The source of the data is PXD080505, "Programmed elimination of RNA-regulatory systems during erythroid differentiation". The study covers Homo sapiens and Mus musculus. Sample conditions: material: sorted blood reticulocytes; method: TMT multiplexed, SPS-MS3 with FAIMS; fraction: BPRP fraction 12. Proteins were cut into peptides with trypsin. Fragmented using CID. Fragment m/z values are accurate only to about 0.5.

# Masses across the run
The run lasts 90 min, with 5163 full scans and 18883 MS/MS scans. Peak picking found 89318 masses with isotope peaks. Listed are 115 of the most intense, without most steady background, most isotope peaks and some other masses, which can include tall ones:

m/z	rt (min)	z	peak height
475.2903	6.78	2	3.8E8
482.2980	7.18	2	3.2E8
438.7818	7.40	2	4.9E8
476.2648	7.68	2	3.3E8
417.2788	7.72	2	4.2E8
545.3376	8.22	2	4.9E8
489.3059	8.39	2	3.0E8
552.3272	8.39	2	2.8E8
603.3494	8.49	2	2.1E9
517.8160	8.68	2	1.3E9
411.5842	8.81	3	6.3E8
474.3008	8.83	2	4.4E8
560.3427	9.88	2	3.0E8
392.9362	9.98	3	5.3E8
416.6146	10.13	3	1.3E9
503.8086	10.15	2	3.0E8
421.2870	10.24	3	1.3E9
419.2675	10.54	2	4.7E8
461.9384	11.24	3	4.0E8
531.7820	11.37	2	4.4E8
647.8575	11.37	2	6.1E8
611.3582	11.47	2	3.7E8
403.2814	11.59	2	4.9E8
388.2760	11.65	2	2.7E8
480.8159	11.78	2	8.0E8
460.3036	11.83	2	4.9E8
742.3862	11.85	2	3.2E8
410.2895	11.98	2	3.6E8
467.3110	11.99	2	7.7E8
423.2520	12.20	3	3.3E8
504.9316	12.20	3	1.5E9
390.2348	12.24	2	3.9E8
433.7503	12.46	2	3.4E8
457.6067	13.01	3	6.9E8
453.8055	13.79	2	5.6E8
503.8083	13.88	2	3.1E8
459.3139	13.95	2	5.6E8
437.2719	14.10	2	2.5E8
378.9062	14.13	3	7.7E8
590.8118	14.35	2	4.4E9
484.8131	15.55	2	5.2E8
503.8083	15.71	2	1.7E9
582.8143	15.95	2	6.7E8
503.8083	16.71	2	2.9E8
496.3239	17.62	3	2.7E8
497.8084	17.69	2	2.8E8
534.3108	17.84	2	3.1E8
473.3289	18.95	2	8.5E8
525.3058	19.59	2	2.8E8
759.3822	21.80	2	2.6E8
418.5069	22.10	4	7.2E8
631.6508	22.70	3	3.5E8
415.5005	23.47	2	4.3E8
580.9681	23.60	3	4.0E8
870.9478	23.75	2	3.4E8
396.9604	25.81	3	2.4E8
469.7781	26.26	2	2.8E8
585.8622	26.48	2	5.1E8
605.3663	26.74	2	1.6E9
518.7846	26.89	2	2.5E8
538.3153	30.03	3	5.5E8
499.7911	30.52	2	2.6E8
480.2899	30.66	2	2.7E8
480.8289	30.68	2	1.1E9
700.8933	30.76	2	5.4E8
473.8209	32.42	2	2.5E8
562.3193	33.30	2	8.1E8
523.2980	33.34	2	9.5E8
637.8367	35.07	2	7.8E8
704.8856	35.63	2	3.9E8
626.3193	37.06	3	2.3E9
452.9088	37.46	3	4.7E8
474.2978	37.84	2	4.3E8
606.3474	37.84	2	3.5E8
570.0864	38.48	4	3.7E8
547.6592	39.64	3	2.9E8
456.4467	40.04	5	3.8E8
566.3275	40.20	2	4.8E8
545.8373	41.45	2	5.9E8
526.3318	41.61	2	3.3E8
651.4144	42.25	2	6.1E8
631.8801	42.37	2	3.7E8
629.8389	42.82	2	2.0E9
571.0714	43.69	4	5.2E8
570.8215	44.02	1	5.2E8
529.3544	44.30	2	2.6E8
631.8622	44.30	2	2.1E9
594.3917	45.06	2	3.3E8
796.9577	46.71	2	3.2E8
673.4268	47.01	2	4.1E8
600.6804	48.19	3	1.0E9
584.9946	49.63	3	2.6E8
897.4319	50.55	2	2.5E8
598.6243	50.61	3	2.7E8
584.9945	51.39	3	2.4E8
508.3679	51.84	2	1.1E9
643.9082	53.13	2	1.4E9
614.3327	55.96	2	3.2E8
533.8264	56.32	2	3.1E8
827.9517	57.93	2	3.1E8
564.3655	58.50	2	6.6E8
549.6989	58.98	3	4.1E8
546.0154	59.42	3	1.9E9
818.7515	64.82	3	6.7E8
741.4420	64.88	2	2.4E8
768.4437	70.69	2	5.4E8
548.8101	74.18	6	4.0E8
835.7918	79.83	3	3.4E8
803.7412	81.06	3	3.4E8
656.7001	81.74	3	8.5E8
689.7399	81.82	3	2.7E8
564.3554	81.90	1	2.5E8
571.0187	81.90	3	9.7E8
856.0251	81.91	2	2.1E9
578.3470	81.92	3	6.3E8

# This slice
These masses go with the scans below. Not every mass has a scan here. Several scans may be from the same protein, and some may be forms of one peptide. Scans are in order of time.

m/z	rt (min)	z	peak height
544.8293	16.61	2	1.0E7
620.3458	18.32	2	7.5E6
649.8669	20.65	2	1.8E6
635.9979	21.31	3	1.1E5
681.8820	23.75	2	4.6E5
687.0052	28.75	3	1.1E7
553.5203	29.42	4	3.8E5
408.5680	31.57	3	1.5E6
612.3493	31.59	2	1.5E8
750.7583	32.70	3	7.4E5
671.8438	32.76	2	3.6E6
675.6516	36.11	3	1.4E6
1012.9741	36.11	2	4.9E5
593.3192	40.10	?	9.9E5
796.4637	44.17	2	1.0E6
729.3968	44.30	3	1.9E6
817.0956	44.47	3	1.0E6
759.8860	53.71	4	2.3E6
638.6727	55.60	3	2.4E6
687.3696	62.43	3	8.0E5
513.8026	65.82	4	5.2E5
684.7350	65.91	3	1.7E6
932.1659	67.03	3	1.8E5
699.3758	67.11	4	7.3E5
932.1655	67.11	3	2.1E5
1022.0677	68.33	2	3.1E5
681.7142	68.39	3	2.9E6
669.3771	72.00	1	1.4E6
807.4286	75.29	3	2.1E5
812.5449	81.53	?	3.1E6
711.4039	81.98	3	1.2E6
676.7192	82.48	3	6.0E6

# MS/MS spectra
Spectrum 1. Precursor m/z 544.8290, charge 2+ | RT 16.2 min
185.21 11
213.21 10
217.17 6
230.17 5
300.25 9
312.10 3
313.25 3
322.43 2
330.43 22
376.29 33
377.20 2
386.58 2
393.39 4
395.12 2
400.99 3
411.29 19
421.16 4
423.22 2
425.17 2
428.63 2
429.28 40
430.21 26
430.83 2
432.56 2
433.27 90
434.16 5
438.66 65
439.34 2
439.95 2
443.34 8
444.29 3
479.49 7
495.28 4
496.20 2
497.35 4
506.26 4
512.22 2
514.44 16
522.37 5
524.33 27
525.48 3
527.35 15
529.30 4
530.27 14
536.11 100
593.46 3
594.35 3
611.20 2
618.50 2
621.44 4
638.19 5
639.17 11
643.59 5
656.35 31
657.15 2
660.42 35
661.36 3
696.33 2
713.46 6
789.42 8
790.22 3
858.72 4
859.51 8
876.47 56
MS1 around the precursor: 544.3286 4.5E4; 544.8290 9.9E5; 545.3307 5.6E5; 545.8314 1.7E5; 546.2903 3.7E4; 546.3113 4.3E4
Fragment ions: {"a2": 185.21, "b2": 213.21, "b3": 300.25, "y1": 376.29, "y1 iso1": 377.20, "b4-H2O": 411.29, "b4": 429.28, "y2": 433.27, "y2 iso1": 434.16, "y6++": 438.66, "y7++": 495.28, "b5-H2O": 524.33, "b5-H2O iso1": 525.48, "y3-H2O": 529.30, "y3-NH3": 530.27, "precursor-H2O++": 536.11, "b6": 656.35, "b6 iso1": 657.15, "y4": 660.42, "y4 iso1": 661.36, "b7-NH3": 696.33, "b7": 713.46, "y5": 789.42, "y5 iso1": 790.22, "y6-NH3": 859.51, "y6": 876.47}
Match: VISELNGK[TMT6plex] - very strong
Source protein: Large ribosomal subunit protein P2 (RPLP2, P05387, Homo sapiens)

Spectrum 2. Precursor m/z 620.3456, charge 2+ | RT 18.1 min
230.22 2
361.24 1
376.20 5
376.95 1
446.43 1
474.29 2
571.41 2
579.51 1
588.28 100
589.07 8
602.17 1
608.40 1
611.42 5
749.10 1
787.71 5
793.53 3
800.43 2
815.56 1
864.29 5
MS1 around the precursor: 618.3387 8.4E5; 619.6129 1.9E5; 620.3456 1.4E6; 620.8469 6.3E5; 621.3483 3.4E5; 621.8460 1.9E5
Fragment ions: {"y1": 376.20, "b2": 474.29, "precursor-H2O++": 611.42, "b6": 864.29}
Match: [TMT6plex]-MLGAM[Oxidation]DK[TMT6plex] - moderate; or [TMT6plex]-AMGIM[Oxidation]DK[TMT6plex] - very weak
More than one sequence is compatible with the scan.
Source protein: Tyrosine-protein phosphatase non-receptor type 23 (Ptpn23, Q6PB44), if the peptide is right

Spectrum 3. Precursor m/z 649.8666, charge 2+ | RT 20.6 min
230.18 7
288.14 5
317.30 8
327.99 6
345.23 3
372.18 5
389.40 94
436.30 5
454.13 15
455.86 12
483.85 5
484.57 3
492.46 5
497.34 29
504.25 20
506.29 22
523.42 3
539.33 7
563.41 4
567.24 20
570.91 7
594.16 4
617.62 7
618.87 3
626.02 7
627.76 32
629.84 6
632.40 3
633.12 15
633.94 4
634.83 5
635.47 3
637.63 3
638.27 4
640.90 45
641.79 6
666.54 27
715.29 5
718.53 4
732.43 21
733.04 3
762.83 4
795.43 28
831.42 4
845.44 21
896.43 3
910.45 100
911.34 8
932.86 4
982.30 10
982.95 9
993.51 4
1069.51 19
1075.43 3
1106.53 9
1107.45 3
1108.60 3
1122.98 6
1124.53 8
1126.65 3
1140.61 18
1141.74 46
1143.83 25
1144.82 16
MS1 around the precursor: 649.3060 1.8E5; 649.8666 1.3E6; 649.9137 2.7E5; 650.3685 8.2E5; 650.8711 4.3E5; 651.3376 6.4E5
Fragment ions: {"y2": 288.14, "b1 or y5++": 317.30, "y3-NH3": 372.18, "y3": 389.40, "b2-H2O": 436.30, "b2": 454.13, "b6++": 455.86, "y4": 504.25, "b7++": 506.29, "a3": 539.33, "b3": 567.24, "y5": 633.12, "y5 iso1": 633.94, "precursor-H2O++": 640.90, "b4": 666.54, "y6-NH3": 715.29, "y6": 732.43, "b5": 795.43, "y7": 845.44, "b6": 910.45, "b6 iso1": 911.34, "y8": 982.30, "b7-H2O": 993.51, "b8-H2O": 1106.53, "b8-H2O iso1": 1107.45, "b8": 1124.53}
Match: [TMT6plex]-SHLVEDTLR - very strong
Source protein: E3 ISG15--protein ligase Herc6 (Herc6, F2Z461)

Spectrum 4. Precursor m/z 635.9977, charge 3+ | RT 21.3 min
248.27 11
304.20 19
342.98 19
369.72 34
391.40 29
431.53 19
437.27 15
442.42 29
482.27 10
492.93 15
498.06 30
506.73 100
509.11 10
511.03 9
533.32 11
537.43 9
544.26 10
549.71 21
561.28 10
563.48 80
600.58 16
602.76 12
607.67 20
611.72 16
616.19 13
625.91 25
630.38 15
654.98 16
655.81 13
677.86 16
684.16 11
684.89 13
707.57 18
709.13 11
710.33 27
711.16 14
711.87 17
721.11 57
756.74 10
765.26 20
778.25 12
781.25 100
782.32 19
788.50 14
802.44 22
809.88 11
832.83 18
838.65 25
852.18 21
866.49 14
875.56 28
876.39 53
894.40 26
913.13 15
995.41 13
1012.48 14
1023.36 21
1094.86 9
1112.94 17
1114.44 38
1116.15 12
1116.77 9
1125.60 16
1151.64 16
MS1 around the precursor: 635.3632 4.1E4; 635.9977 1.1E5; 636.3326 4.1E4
Fragment ions: {"b6++": 442.42, "b7-H2O++ or b7-NH3++": 498.06, "b7++": 506.73, "b8++": 563.48, "b9-H2O++ or y10-H2O++": 602.76, "y10++ or b9++": 611.72, "y5": 684.16, "b11++": 721.11, "y6": 781.25, "y6 iso1": 782.32, "b12++": 802.44, "y7": 894.40, "b7": 1012.48, "y8": 1023.36, "b8": 1125.60, "y9": 1151.64}
Match: [TMT6plex]-SRPNAQELPSMYQR - very strong
Source protein: Prohibitin-2 (Phb2, O35129)

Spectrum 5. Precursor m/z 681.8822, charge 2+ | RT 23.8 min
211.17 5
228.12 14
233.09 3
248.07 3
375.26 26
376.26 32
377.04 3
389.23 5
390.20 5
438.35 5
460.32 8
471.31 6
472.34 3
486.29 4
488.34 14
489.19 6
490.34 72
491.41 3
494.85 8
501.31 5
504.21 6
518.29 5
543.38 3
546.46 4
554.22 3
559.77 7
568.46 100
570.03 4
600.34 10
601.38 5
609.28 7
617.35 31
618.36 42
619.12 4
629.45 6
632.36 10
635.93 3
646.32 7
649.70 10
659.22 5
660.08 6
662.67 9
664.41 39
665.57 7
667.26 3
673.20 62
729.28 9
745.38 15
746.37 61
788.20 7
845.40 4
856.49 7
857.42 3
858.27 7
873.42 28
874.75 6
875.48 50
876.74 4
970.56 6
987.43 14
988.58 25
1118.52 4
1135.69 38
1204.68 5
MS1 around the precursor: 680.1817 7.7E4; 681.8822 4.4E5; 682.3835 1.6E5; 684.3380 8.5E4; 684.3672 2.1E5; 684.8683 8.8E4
Fragment ions: {"b2-NH3": 211.17, "b2": 228.12, "b3": 375.26, "y1": 376.26, "y5++": 438.35, "a4": 460.32, "b4-NH3": 471.31, "b4": 488.34, "b4 iso1": 489.19, "y2": 490.34, "y2 iso1": 491.41, "y6++": 494.85, "y7++": 568.46, "b5-NH3 or y3-H2O": 600.34, "b5": 617.35, "y3": 618.36, "y8++": 632.36, "precursor-H2O++": 673.20, "b6": 745.38, "y4": 746.37, "a7": 845.40, "b7-NH3": 856.49, "b7": 873.42, "y5": 875.48, "b8": 987.43, "y6": 988.58, "y7-NH3": 1118.52, "y7": 1135.69}
Match: VQFLEQQNK[TMT6plex] - very strong
Source protein: Keratin, type II cytoskeletal 4 (KRT4, P19013, Homo sapiens) (or a close relative), a common contaminant

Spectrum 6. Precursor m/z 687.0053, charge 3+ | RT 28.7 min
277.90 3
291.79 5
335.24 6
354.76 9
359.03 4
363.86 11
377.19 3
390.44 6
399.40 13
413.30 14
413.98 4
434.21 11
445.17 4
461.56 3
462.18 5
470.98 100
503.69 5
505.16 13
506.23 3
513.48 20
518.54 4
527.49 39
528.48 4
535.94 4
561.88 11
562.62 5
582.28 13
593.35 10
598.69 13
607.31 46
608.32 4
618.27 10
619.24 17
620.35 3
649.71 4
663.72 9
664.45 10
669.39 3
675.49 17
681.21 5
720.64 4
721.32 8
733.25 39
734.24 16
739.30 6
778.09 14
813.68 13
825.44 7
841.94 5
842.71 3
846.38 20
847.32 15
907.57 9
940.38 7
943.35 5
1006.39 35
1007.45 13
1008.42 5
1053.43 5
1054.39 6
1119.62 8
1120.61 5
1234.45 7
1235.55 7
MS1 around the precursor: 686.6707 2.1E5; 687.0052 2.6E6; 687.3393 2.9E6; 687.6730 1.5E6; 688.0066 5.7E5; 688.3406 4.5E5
Fragment ions: {"b3++": 291.79, "b4++": 335.24, "b5++": 363.86, "y3": 377.19, "b6++": 413.30, "y4": 434.21, "b2": 445.17, "b7++": 470.98, "y9++": 503.69, "y5": 505.16, "y5 iso1": 506.23, "b8++": 527.49, "b3": 582.28, "b9-NH3++ or b9-H2O++": 598.69, "b9++": 607.31, "y11++": 618.27, "y6": 619.24, "y6 iso1": 620.35, "b10++": 663.72, "b4": 669.39, "y7": 733.25, "y7 iso1": 734.24, "y14++": 739.30, "b12++": 778.09, "b13++": 813.68, "b6": 825.44, "b14++": 841.94, "y8": 846.38, "b15++": 907.57, "b7": 940.38, "y9": 1006.39, "y9 iso1": 1007.45, "b8": 1053.43, "y10": 1119.62, "y10 iso1": 1120.61, "y11": 1234.45, "y11 iso1": 1235.55}
Match: [TMT6plex]-SQHSGVDIC[Carbamidomethyl]INNAGMAR - very strong
Source protein: Dehydrogenase/reductase SDR family member 11 (Dhrs11, Q3U0B3)

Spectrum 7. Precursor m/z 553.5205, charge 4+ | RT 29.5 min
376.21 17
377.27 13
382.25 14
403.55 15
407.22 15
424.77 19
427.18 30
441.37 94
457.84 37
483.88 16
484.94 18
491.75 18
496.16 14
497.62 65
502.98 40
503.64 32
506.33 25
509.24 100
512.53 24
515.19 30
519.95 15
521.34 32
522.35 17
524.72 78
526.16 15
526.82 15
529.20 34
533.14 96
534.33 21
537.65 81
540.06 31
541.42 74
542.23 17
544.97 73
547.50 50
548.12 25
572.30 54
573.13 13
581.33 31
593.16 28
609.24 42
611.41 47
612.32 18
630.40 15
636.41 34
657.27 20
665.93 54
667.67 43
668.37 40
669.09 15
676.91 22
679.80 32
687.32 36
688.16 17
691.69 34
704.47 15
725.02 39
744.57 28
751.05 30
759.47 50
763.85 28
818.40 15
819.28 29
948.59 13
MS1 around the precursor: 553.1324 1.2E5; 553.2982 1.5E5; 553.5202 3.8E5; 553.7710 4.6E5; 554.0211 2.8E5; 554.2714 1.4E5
Fragment ions: {"y6++": 382.25, "b6++": 441.37, "y8++": 496.16, "y4": 529.20, "y14+++": 547.50, "b3": 572.30, "b3 iso1": 573.13, "y10++": 609.24, "b9++": 611.41, "y11++": 665.93, "b4": 687.32, "b4 iso1": 688.16, "b11++": 725.02}
Match: [TMT6plex]-NIDDGHIININSM[Oxidation]C[Carbamidomethyl]GHR - very strong
Source protein: Dehydrogenase/reductase SDR family member 11 (Dhrs11, Q3U0B3)

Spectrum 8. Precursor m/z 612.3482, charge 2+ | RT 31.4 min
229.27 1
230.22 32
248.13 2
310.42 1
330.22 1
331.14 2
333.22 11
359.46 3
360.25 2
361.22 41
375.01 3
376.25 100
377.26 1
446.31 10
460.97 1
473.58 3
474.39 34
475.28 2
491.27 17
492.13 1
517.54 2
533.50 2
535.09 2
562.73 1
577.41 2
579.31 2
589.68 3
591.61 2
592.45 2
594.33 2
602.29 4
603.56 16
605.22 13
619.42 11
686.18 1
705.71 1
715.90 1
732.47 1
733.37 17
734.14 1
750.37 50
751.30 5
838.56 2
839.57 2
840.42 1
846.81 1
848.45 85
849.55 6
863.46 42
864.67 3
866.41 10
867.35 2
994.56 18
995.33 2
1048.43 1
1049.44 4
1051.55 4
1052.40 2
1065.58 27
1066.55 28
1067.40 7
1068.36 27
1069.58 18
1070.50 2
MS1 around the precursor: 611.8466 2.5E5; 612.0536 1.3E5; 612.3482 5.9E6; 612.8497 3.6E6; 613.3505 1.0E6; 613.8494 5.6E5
Fragment ions: {"a1": 333.22, "b1": 361.22, "y1": 376.25, "y1 iso1": 377.26, "a2": 446.31, "b2": 474.39, "b2 iso1": 475.28, "y2": 491.27, "y2 iso1": 492.13, "b4": 602.29, "precursor-H2O++": 603.56, "y3-NH3": 605.22, "b5": 733.37, "y5": 750.37, "y5 iso1": 751.30, "b6": 848.45, "b6 iso1": 849.55, "y6": 863.46}
Match: [TMT6plex]-MLGAMDK[TMT6plex] - strong
Source protein: Tyrosine-protein phosphatase non-receptor type 23 (Ptpn23, Q6PB44)

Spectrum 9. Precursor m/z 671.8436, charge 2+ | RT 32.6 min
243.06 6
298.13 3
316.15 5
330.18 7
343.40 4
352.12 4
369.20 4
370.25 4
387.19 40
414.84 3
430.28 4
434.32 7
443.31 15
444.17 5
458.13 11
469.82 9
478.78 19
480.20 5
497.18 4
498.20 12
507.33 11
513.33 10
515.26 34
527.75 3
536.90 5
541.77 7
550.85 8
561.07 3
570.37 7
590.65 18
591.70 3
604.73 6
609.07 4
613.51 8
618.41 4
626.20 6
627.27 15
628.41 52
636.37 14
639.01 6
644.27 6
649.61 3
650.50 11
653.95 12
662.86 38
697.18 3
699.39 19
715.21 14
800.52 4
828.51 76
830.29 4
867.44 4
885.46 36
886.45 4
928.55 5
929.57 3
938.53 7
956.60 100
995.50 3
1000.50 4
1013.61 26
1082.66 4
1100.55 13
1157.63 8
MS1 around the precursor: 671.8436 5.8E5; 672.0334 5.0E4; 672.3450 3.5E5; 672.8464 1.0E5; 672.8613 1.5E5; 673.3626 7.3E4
Fragment ions: {"y2": 243.06, "a2": 330.18, "y4-H2O": 369.20, "y4": 387.19, "y5": 458.13, "y7": 628.41, "precursor-H2O++": 662.86, "b5": 715.21, "b7-H2O": 867.44, "b7": 885.46, "a8": 928.55, "b8-H2O": 938.53, "b8": 956.60, "b10-H2O": 1082.66, "b10": 1100.55}
Match: [TMT6plex]-AGVEEVAASGSH - very weak
Source protein: Methionine aminopeptidase 2 (METAP2, P50579, Homo sapiens), if the peptide is right

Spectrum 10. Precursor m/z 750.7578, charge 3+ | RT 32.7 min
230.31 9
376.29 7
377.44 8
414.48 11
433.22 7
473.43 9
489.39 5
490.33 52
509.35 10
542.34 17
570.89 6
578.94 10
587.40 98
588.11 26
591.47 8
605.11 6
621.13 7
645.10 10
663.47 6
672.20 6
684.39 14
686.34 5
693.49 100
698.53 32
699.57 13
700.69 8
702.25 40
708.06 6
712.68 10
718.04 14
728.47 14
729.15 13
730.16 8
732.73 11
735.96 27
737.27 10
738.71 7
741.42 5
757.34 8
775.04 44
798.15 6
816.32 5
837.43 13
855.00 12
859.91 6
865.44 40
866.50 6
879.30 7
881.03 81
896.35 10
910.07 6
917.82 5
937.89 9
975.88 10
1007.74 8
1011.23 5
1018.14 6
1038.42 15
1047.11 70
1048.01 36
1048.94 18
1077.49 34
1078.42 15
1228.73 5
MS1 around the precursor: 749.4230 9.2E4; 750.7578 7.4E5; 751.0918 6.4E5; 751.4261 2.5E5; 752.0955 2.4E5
Fragment ions: {"y1": 376.29, "b5++": 433.22, "y2": 490.33, "b3": 542.34, "y6++": 587.40, "y7++": 645.10, "y4-H2O or y8-H2O++": 684.39, "y8++": 693.49, "y4": 702.25, "b8++": 718.04, "b4": 728.47, "b9++": 775.04, "y5": 816.32, "a5": 837.43, "y10++": 855.00, "b5": 865.44, "b5 iso1": 866.50, "b11++": 881.03, "y11-H2O++": 910.07, "b12++": 937.89, "y12++": 975.88, "b7": 1077.49, "b7 iso1": 1078.42}
Match: [TMT6plex]-ALQWHPDK[TMT6plex]NPDNK[TMT6plex] - very strong
Source protein: DnaJ homolog subfamily B member 2 (Dnajb2, Q9QYI5)

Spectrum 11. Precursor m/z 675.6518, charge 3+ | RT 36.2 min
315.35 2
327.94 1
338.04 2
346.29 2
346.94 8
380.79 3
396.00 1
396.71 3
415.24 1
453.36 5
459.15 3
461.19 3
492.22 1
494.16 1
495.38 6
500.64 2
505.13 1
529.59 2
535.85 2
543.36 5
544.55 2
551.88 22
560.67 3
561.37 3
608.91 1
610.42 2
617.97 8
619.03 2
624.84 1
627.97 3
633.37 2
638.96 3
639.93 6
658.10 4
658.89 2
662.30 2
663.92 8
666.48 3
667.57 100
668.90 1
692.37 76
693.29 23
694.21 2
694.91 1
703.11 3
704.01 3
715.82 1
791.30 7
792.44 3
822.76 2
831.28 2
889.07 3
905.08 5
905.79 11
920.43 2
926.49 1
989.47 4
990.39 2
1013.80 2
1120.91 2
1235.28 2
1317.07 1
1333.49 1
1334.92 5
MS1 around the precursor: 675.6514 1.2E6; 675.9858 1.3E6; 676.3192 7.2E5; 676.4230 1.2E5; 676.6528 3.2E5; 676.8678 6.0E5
Fragment ions: {"y3 or y6++": 346.94, "y8++": 453.36, "b3": 543.36, "b3 iso1": 544.55, "b8-H2O++": 551.88, "b8++": 560.67, "b9++": 617.97, "y11++": 633.37, "b10++": 667.57, "y6": 692.37, "y6 iso1": 693.29, "b4": 703.11, "y7": 791.30, "y7 iso1": 792.44, "b6": 920.43, "b7-H2O": 989.47, "b7-H2O iso1": 990.39}
Match: [TMT6plex]-EALC[Carbamidomethyl]GC[Carbamidomethyl]SLNVPTM[Oxidation]DGR - very strong
Source protein: DnaJ homolog subfamily B member 4 (Dnajb4, Q9D832)

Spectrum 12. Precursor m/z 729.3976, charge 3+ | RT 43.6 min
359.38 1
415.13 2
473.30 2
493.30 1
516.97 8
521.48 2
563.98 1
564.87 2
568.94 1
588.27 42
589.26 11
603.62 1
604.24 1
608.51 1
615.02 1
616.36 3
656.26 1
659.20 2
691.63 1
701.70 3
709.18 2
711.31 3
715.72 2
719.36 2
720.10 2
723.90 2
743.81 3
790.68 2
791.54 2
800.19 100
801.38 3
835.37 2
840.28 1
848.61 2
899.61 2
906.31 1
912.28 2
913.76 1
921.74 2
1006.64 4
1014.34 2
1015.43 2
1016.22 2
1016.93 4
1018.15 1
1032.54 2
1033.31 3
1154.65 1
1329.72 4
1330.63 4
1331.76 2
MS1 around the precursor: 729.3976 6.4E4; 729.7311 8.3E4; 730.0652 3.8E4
Fragment ions: {"y10++": 516.97, "y6 or b3": 588.27, "y14++": 743.81, "y15++ or b12++": 800.19, "b13++": 835.37, "b17++": 1006.64, "y10-NH3": 1015.43, "y13": 1329.72, "y13 iso1": 1330.63}
Match: [TMT6plex]-ENDLRPSLPPSYAATVAR - very strong
Source protein: WD repeat domain phosphoinositide-interacting protein 1 (Wipi1, Q8R3E3)

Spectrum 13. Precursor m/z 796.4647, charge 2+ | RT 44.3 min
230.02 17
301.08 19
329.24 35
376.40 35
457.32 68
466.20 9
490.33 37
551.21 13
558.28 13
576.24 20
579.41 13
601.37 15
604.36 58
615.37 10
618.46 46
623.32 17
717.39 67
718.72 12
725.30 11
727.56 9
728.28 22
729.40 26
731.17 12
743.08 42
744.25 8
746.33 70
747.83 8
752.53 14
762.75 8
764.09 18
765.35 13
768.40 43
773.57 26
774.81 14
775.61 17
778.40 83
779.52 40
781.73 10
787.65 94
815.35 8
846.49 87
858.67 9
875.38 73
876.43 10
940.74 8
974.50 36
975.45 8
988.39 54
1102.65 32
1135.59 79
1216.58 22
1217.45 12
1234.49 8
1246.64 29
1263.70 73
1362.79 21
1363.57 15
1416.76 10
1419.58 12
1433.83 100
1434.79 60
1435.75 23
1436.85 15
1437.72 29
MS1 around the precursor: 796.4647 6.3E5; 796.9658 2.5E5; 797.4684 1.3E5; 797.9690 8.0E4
Against scan 5, this peptide measures about 229.16 Da heavier. The peaks in common include scan 5's y1, y2, y3, y4, y5, y6 and y7. Shifted by that mass: that scan's b2 to 457.32, b3 to 604.36, b4 to 717.39, b5 to 846.49, b6 to 974.50.
Fragment ions: {"b1": 329.24, "y1": 376.40, "b2": 457.32, "y2": 490.33, "a3": 576.24, "y3-NH3": 601.37, "b3": 604.36, "y3": 618.46, "b4": 717.39, "y4-NH3": 729.40, "y4": 746.33, "precursor-H2O++": 787.65, "b5": 846.49, "y5": 875.38, "y5 iso1": 876.43, "b6": 974.50, "b6 iso1": 975.45, "y6": 988.39, "b7": 1102.65, "y7": 1135.59, "b8": 1216.58, "b8 iso1": 1217.45, "y8-NH3": 1246.64, "y8": 1263.70}
Match: [TMT6plex]-VQFLEQQNK[TMT6plex] - very strong
Source protein: Keratin, type II cytoskeletal 4 (KRT4, P19013, Homo sapiens) (or a close relative), a common contaminant

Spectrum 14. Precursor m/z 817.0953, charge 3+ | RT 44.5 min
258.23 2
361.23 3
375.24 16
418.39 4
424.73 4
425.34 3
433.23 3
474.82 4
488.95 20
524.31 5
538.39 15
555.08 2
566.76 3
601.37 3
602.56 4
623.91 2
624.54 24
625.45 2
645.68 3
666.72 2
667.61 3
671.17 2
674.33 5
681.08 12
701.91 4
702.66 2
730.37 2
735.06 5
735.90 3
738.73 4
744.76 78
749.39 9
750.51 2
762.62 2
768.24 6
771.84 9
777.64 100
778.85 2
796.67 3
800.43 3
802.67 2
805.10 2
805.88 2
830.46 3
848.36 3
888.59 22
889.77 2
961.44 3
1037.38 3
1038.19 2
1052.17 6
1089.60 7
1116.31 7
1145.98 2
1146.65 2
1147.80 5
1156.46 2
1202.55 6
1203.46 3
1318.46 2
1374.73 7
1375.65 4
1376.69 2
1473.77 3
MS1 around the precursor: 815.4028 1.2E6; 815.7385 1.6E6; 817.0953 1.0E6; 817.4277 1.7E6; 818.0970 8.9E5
Fragment ions: {"b5++": 375.24, "b2": 418.39, "b6++": 424.73, "b7++": 488.95, "b8++": 538.39, "b10++": 624.54, "y6": 674.33, "b11++": 681.08, "b18+++ or b12++": 744.76, "b5": 749.39, "b5 iso1": 750.51, "b19-NH3+++ or b19-H2O+++": 771.84, "b19+++": 777.64, "b6": 848.36, "b14++": 888.59, "y8": 961.44, "b17++": 1052.17, "y9": 1089.60, "b18++": 1116.31, "y10": 1202.55, "y10 iso1": 1203.46, "y12": 1374.73, "y12 iso1": 1375.65, "y13": 1473.77}
Match: [TMT6plex]-STPPHVQVGDIQMRPTEQVT - very strong
Source protein: Dehydrogenase/reductase SDR family member 11 (Dhrs11, Q3U0B3)

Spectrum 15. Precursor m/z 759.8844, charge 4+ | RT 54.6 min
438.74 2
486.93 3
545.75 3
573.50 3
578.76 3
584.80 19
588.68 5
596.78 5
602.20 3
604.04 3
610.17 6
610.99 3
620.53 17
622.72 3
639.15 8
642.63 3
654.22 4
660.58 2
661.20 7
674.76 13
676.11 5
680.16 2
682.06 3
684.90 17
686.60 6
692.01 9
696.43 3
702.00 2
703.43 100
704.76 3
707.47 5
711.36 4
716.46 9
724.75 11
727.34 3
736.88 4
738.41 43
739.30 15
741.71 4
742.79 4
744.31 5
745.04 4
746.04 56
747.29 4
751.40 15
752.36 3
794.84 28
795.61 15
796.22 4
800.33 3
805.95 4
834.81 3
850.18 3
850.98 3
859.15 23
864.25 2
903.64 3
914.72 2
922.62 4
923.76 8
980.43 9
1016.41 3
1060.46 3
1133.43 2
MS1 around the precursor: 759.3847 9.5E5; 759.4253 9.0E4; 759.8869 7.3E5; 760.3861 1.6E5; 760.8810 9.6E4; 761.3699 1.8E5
Fragment ions: {"y9++": 584.80, "y10++": 620.53, "y11++": 684.90, "y17+++": 692.01, "b4": 738.41, "b4 iso1": 739.30, "y13++": 794.84, "y14++": 859.15, "y16++": 980.43, "b7-H2O": 1060.46}
Match: [TMT6plex]-YMDVPENNQQGYEAGSVALHVEK[TMT6plex] - very strong
Source protein: Dipeptidyl peptidase 9 (Dpp9, Q8BVG4)

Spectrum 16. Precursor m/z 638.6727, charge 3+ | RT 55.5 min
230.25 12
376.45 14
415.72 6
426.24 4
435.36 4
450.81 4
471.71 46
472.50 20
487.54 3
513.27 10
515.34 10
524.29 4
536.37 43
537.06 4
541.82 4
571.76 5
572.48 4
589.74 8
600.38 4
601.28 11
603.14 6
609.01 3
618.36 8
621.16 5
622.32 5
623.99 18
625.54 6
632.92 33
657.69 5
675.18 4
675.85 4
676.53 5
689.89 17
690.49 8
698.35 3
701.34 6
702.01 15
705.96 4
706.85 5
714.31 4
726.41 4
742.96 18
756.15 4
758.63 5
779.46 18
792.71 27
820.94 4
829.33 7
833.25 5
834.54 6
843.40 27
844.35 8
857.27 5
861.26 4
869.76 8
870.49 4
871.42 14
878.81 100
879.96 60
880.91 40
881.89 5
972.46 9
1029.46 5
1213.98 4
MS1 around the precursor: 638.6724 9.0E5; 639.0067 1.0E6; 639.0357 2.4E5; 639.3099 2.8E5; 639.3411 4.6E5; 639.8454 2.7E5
Fragment ions: {"y6++": 471.71, "y7++ or y2": 536.37, "b4": 601.28, "precursor-H2O+++": 632.92, "b11++": 689.89, "y11++": 742.96, "y12++": 792.71, "y5": 829.33, "b6": 843.40, "b6 iso1": 844.35, "b7": 972.46}
Match: [TMT6plex]-TVGNIEELAAEC[Carbamidomethyl]K[TMT6plex] with a sodium ion in place of a proton (+21.982 Da); the site is not settled - strong
Source protein: Dehydrogenase/reductase SDR family member 11 (Dhrs11, Q3U0B3)

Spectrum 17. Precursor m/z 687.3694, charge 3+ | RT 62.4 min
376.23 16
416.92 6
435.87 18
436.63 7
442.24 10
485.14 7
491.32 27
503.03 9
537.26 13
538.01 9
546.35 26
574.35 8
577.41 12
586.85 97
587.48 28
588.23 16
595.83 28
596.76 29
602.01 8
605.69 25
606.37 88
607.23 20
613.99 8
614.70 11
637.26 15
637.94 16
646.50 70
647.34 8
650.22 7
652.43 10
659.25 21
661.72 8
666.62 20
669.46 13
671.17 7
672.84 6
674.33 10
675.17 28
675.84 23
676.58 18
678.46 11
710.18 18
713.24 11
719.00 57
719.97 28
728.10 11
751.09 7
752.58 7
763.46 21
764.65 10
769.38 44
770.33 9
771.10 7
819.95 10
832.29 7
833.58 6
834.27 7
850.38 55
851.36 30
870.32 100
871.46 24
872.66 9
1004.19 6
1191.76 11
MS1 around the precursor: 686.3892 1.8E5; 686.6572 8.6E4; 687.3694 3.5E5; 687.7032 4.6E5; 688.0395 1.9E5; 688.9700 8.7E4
Fragment ions: {"y1": 376.23, "y5++": 435.87, "y2": 491.32, "b8++": 503.03, "b9-H2O++": 537.26, "b9++": 546.35, "b3": 577.41, "b10-H2O++": 586.85, "b10++": 595.83, "y9++": 605.69, "y3": 606.37, "y3 iso1": 607.23, "b11++": 646.50, "b12-H2O++": 719.00, "b12++": 728.10, "b5": 763.46, "b5 iso1": 764.65, "y4": 769.38, "y4 iso1": 770.33, "b6 or y14-H2O++": 850.38, "y5": 870.32, "y5 iso1": 871.46}
Match: [TMT6plex]-IFSVSSPGSVTYDDK[TMT6plex] - very strong
Source protein: Fibrocystin-L (Pkhd1l1, Q80ZA4)

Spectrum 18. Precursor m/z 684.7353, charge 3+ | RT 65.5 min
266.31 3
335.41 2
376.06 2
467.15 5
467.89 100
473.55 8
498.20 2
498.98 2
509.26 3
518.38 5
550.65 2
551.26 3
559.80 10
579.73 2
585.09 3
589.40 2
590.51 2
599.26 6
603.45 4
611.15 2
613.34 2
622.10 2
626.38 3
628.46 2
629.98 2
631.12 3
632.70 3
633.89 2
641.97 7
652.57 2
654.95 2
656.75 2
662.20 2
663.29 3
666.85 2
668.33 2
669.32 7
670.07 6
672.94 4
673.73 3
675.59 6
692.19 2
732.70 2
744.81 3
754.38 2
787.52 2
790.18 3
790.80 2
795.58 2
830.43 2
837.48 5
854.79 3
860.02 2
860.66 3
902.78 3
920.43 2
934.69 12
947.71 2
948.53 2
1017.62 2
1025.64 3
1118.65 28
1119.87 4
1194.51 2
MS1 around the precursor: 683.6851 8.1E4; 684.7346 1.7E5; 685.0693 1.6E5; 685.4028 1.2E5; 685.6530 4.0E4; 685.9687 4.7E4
Fragment ions: {"y7++": 467.89, "y2": 473.55, "y8++": 518.38, "b9++": 559.80, "b4": 603.45, "y6": 837.48, "y7": 934.69, "b8": 1017.62, "b9": 1118.65}
Match: [TMT6plex]-QSGTPGFLTPPAPVPK[TMT6plex] - strong
Source protein: Serine/threonine-protein kinase WNK1 (Wnk1, P83741)

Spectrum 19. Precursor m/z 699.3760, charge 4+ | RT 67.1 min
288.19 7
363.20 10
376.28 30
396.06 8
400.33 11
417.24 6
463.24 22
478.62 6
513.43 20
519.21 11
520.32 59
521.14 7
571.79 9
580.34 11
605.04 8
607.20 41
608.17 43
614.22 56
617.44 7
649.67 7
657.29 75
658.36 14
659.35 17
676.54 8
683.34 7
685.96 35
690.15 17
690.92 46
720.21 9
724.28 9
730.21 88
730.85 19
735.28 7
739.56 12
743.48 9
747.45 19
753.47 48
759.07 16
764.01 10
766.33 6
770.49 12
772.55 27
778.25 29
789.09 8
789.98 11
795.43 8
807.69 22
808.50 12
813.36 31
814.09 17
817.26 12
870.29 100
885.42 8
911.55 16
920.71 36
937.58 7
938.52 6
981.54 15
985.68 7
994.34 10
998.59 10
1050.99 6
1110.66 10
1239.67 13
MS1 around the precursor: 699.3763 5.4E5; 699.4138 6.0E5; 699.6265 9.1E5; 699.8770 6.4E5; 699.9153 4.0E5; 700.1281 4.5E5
Fragment ions: {"y1": 376.28, "y2": 463.24, "y3": 520.32, "y3 iso1": 521.14, "y4": 607.20, "b11++": 685.96, "b13++": 778.25, "y21+++": 789.09, "b14++": 813.36, "b15++": 870.29, "b16-H2O++": 911.55, "b16++": 920.71, "y7-H2O": 937.58, "b17++": 994.34, "b18++": 1050.99}
Match: [TMT6plex]-TVC[Carbamidomethyl]TIAAHEGTLAAITFNSSGSK[TMT6plex] - very strong
Source protein: WD repeat domain phosphoinositide-interacting protein 1 (Wipi1, Q8R3E3)

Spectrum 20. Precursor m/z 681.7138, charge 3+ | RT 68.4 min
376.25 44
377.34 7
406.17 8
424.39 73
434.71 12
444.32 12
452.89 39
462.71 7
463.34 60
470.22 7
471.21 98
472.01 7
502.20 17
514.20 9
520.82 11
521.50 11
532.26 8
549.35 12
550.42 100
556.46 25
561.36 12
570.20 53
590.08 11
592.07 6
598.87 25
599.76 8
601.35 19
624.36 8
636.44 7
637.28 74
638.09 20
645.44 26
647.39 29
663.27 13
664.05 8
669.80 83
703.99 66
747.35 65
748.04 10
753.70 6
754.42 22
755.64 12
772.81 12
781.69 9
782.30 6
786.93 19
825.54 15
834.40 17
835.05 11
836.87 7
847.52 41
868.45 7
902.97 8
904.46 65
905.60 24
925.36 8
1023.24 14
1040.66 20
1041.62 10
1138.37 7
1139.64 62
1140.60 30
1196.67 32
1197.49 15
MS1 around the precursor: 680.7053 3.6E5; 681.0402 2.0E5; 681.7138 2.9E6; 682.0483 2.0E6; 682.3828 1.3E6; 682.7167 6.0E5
Fragment ions: {"y1": 376.25, "y1 iso1": 377.34, "y6++": 424.39, "y7++": 452.89, "y2": 463.34, "b3": 471.21, "b3 iso1": 472.01, "y8++": 502.20, "b8++": 520.82, "y3": 550.42, "b9-H2O++": 561.36, "b9++": 570.20, "b10++": 598.87, "y11-H2O++": 636.44, "y4": 637.28, "y4 iso1": 638.09, "y11++": 645.44, "b11++": 647.39, "b12++": 703.99, "b13++": 747.35, "b5": 754.42, "y13++": 786.93, "b15-H2O++": 825.54, "b15++": 834.40, "y6": 847.52, "y7": 904.46, "y7 iso1": 905.60, "b8": 1040.66, "b8 iso1": 1041.62, "b9": 1139.64, "b9 iso1": 1140.60, "b10": 1196.67, "b10 iso1": 1197.49}
Match: [TMT6plex]-GAIPWGNDVGPLSSSK[TMT6plex] - very strong
Source protein: Arf-GAP with SH3 domain, ANK repeat and PH domain-containing protein 1 (Asap1, Q9QWY8)

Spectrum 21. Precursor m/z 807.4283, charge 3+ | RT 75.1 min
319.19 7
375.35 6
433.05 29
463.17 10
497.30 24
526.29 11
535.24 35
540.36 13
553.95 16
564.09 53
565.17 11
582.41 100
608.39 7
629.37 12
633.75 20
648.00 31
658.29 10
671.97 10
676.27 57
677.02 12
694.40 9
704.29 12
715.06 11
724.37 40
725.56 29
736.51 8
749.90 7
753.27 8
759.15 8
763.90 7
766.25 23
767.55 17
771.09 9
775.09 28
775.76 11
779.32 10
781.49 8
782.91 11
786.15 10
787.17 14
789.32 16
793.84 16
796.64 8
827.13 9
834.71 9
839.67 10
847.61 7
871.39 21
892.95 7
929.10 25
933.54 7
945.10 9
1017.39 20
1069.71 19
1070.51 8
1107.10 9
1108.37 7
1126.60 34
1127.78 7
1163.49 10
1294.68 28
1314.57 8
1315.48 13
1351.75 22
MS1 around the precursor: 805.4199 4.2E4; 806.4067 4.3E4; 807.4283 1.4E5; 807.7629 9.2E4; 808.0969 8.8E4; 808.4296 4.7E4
Fragment ions: {"b4++": 319.19, "b5++": 375.35, "y2": 463.17, "b7++": 497.30, "y7++": 535.24, "b8++": 553.95, "y8++": 564.09, "b9++": 582.41, "a4": 608.39, "y9++": 629.37, "b10++": 648.00, "y10++": 658.29, "b11++": 676.27, "y4": 724.37, "y12++": 779.32, "y5": 871.39, "y14++": 892.95, "b15++": 929.10, "y8": 1126.60, "y8 iso1": 1127.78, "b10": 1294.68, "y10": 1314.57, "b11": 1351.75}
Match: [TMT6plex]-IVGHLDELGMGPTFC[Carbamidomethyl]TSK[TMT6plex] - very strong
Source protein: Fibrocystin-L (Pkhd1l1, Q80ZA4)

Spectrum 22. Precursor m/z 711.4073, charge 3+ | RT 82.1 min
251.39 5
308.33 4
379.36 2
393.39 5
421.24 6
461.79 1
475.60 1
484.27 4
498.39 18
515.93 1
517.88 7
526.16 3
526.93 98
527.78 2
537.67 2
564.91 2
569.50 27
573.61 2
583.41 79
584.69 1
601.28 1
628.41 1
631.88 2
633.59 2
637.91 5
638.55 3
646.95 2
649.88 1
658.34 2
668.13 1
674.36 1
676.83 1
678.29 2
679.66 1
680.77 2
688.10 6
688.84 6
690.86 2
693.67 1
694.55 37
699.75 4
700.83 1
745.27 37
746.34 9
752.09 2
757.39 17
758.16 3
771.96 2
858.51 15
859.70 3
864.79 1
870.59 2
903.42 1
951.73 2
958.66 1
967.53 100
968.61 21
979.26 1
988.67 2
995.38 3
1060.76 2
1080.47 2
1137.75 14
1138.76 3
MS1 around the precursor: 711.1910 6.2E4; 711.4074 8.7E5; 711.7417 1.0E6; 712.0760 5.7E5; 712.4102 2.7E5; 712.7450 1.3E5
Fragment ions: {"y8++": 484.27, "b7++": 498.39, "b8-H2O++": 517.88, "b8++": 526.93, "y10++": 569.50, "b9++": 583.41, "b10++": 631.88, "y11++": 637.91, "y12++": 694.55, "b5": 745.27, "b5 iso1": 746.34, "y6": 757.39, "b6": 858.51, "b6 iso1": 859.70, "y8": 967.53, "y8 iso1": 968.61, "b7": 995.38, "y9": 1080.47, "y10": 1137.75, "y10 iso1": 1138.76}
Match: [TMT6plex]-EGTLDLHGLPIPVVWTR - very strong
Source protein: Fibrocystin-L (Pkhd1l1, Q80ZA4)

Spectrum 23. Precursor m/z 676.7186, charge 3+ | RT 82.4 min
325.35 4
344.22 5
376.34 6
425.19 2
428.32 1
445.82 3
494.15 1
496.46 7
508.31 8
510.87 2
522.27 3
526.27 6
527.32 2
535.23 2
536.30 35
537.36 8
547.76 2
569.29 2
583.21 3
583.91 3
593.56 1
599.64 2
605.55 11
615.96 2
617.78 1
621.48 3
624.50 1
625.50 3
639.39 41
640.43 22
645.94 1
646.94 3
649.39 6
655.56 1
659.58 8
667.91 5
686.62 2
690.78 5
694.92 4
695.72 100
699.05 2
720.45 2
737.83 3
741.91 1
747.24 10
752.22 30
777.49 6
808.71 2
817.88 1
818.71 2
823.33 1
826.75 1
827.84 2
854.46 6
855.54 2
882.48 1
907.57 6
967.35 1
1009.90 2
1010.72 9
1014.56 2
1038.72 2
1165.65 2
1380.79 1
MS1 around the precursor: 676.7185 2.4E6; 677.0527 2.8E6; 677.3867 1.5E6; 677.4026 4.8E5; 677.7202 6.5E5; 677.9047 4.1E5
Fragment ions: {"y3++": 325.35, "y1": 376.34, "y7++": 496.46, "b5-H2O": 508.31, "b5": 526.27, "b5 iso1": 527.32, "y2": 536.30, "y2 iso1": 537.36, "b6": 639.39, "b6 iso1": 640.43, "y10++": 646.94, "y3": 649.39, "y11++": 695.72, "y4": 720.45, "b15++": 747.24, "y12++": 752.22, "y5": 777.49, "y15++": 907.57}
Match: DVPTILPPGFTIGAIC[Carbamidomethyl]K[TMT6plex] - very strong
Source protein: Porphobilinogen deaminase (Hmbs, P22907)

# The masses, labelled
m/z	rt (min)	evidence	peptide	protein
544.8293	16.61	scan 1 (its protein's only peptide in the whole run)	VISELNGK[TMT6plex]	RPLP2 (rests on one peptide)
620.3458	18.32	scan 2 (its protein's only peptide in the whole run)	[TMT6plex]-MLGAM[Oxidation]DK[TMT6plex] (uncertain)	Ptpn23, if the peptide is right (rests on one peptide)
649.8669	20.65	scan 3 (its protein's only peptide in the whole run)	[TMT6plex]-SHLVEDTLR	Herc6 (rests on one peptide)
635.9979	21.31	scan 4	[TMT6plex]-SRPNAQELPSMYQR	Phb2
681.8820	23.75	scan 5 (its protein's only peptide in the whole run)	VQFLEQQNK[TMT6plex]	KRT4 of Homo sapiens (or a close relative), a contaminant (rests on one peptide)
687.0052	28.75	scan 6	[TMT6plex]-SQHSGVDIC[Carbamidomethyl]INNAGMAR	Dhrs11
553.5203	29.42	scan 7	[TMT6plex]-NIDDGHIININSM[Oxidation]C[Carbamidomethyl]GHR	Dhrs11
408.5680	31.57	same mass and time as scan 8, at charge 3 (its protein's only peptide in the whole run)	[TMT6plex]-MLGAMDK[TMT6plex]	Ptpn23 (rests on one peptide)
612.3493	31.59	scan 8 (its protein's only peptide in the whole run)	[TMT6plex]-MLGAMDK[TMT6plex]	Ptpn23 (rests on one peptide)
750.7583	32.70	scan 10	[TMT6plex]-ALQWHPDK[TMT6plex]NPDNK[TMT6plex]	Dnajb2
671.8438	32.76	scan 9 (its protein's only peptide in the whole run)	[TMT6plex]-AGVEEVAASGSH (only a guess)	METAP2, if the peptide is right (rests on one peptide)
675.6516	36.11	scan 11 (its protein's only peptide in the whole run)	[TMT6plex]-EALC[Carbamidomethyl]GC[Carbamidomethyl]SLNVPTM[Oxidation]DGR	Dnajb4 (rests on one peptide)
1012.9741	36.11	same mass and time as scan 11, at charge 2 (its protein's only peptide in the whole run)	[TMT6plex]-EALC[Carbamidomethyl]GC[Carbamidomethyl]SLNVPTM[Oxidation]DGR	Dnajb4 (rests on one peptide)
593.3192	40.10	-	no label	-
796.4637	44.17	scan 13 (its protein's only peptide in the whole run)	[TMT6plex]-VQFLEQQNK[TMT6plex]	KRT4 of Homo sapiens (or a close relative), a contaminant (rests on one peptide)
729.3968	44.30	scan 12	[TMT6plex]-ENDLRPSLPPSYAATVAR	Wipi1
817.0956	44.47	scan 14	[TMT6plex]-STPPHVQVGDIQMRPTEQVT	Dhrs11
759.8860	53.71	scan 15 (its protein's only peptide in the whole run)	[TMT6plex]-YMDVPENNQQGYEAGSVALHVEK[TMT6plex]	Dpp9 (rests on one peptide)
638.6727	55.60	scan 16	[TMT6plex]-TVGNIEELAAEC[Carbamidomethyl]K[TMT6plex] with a sodium ion in place of a proton (+21.982 Da) (unlocalised)	Dhrs11
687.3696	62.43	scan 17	[TMT6plex]-IFSVSSPGSVTYDDK[TMT6plex]	Pkhd1l1
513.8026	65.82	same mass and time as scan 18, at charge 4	[TMT6plex]-QSGTPGFLTPPAPVPK[TMT6plex]	Wnk1
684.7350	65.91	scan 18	[TMT6plex]-QSGTPGFLTPPAPVPK[TMT6plex]	Wnk1
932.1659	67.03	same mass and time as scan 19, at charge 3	[TMT6plex]-TVC[Carbamidomethyl]TIAAHEGTLAAITFNSSGSK[TMT6plex]	Wipi1
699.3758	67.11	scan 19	[TMT6plex]-TVC[Carbamidomethyl]TIAAHEGTLAAITFNSSGSK[TMT6plex]	Wipi1
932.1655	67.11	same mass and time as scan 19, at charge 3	[TMT6plex]-TVC[Carbamidomethyl]TIAAHEGTLAAITFNSSGSK[TMT6plex]	Wipi1
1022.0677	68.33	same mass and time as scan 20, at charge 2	[TMT6plex]-GAIPWGNDVGPLSSSK[TMT6plex]	Asap1
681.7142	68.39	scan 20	[TMT6plex]-GAIPWGNDVGPLSSSK[TMT6plex]	Asap1
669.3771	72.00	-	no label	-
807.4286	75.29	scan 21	[TMT6plex]-IVGHLDELGMGPTFC[Carbamidomethyl]TSK[TMT6plex]	Pkhd1l1
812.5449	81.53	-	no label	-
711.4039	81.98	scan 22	[TMT6plex]-EGTLDLHGLPIPVVWTR	Pkhd1l1
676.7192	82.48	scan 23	DVPTILPPGFTIGAIC[Carbamidomethyl]K[TMT6plex]	Hmbs

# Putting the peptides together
- Scans 6, 7, 14 and 16: 4 peptides of Dehydrogenase/reductase SDR family member 11 (Dhrs11, Q3U0B3). These scans cover residues 44-56, 86-102, 140-156 and 241-260 of its 260 residues.
- Scans 12 and 19: 2 peptides of WD repeat domain phosphoinositide-interacting protein 1 (Wipi1, Q8R3E3). These scans cover residues 178-200 and 370-387 of its 446 residues.
- Scans 17, 21 and 22: 3 peptides of Fibrocystin-L (Pkhd1l1, Q80ZA4). These scans cover residues 1438-1452, 2284-2300 and 2708-2725 of its 4249 residues.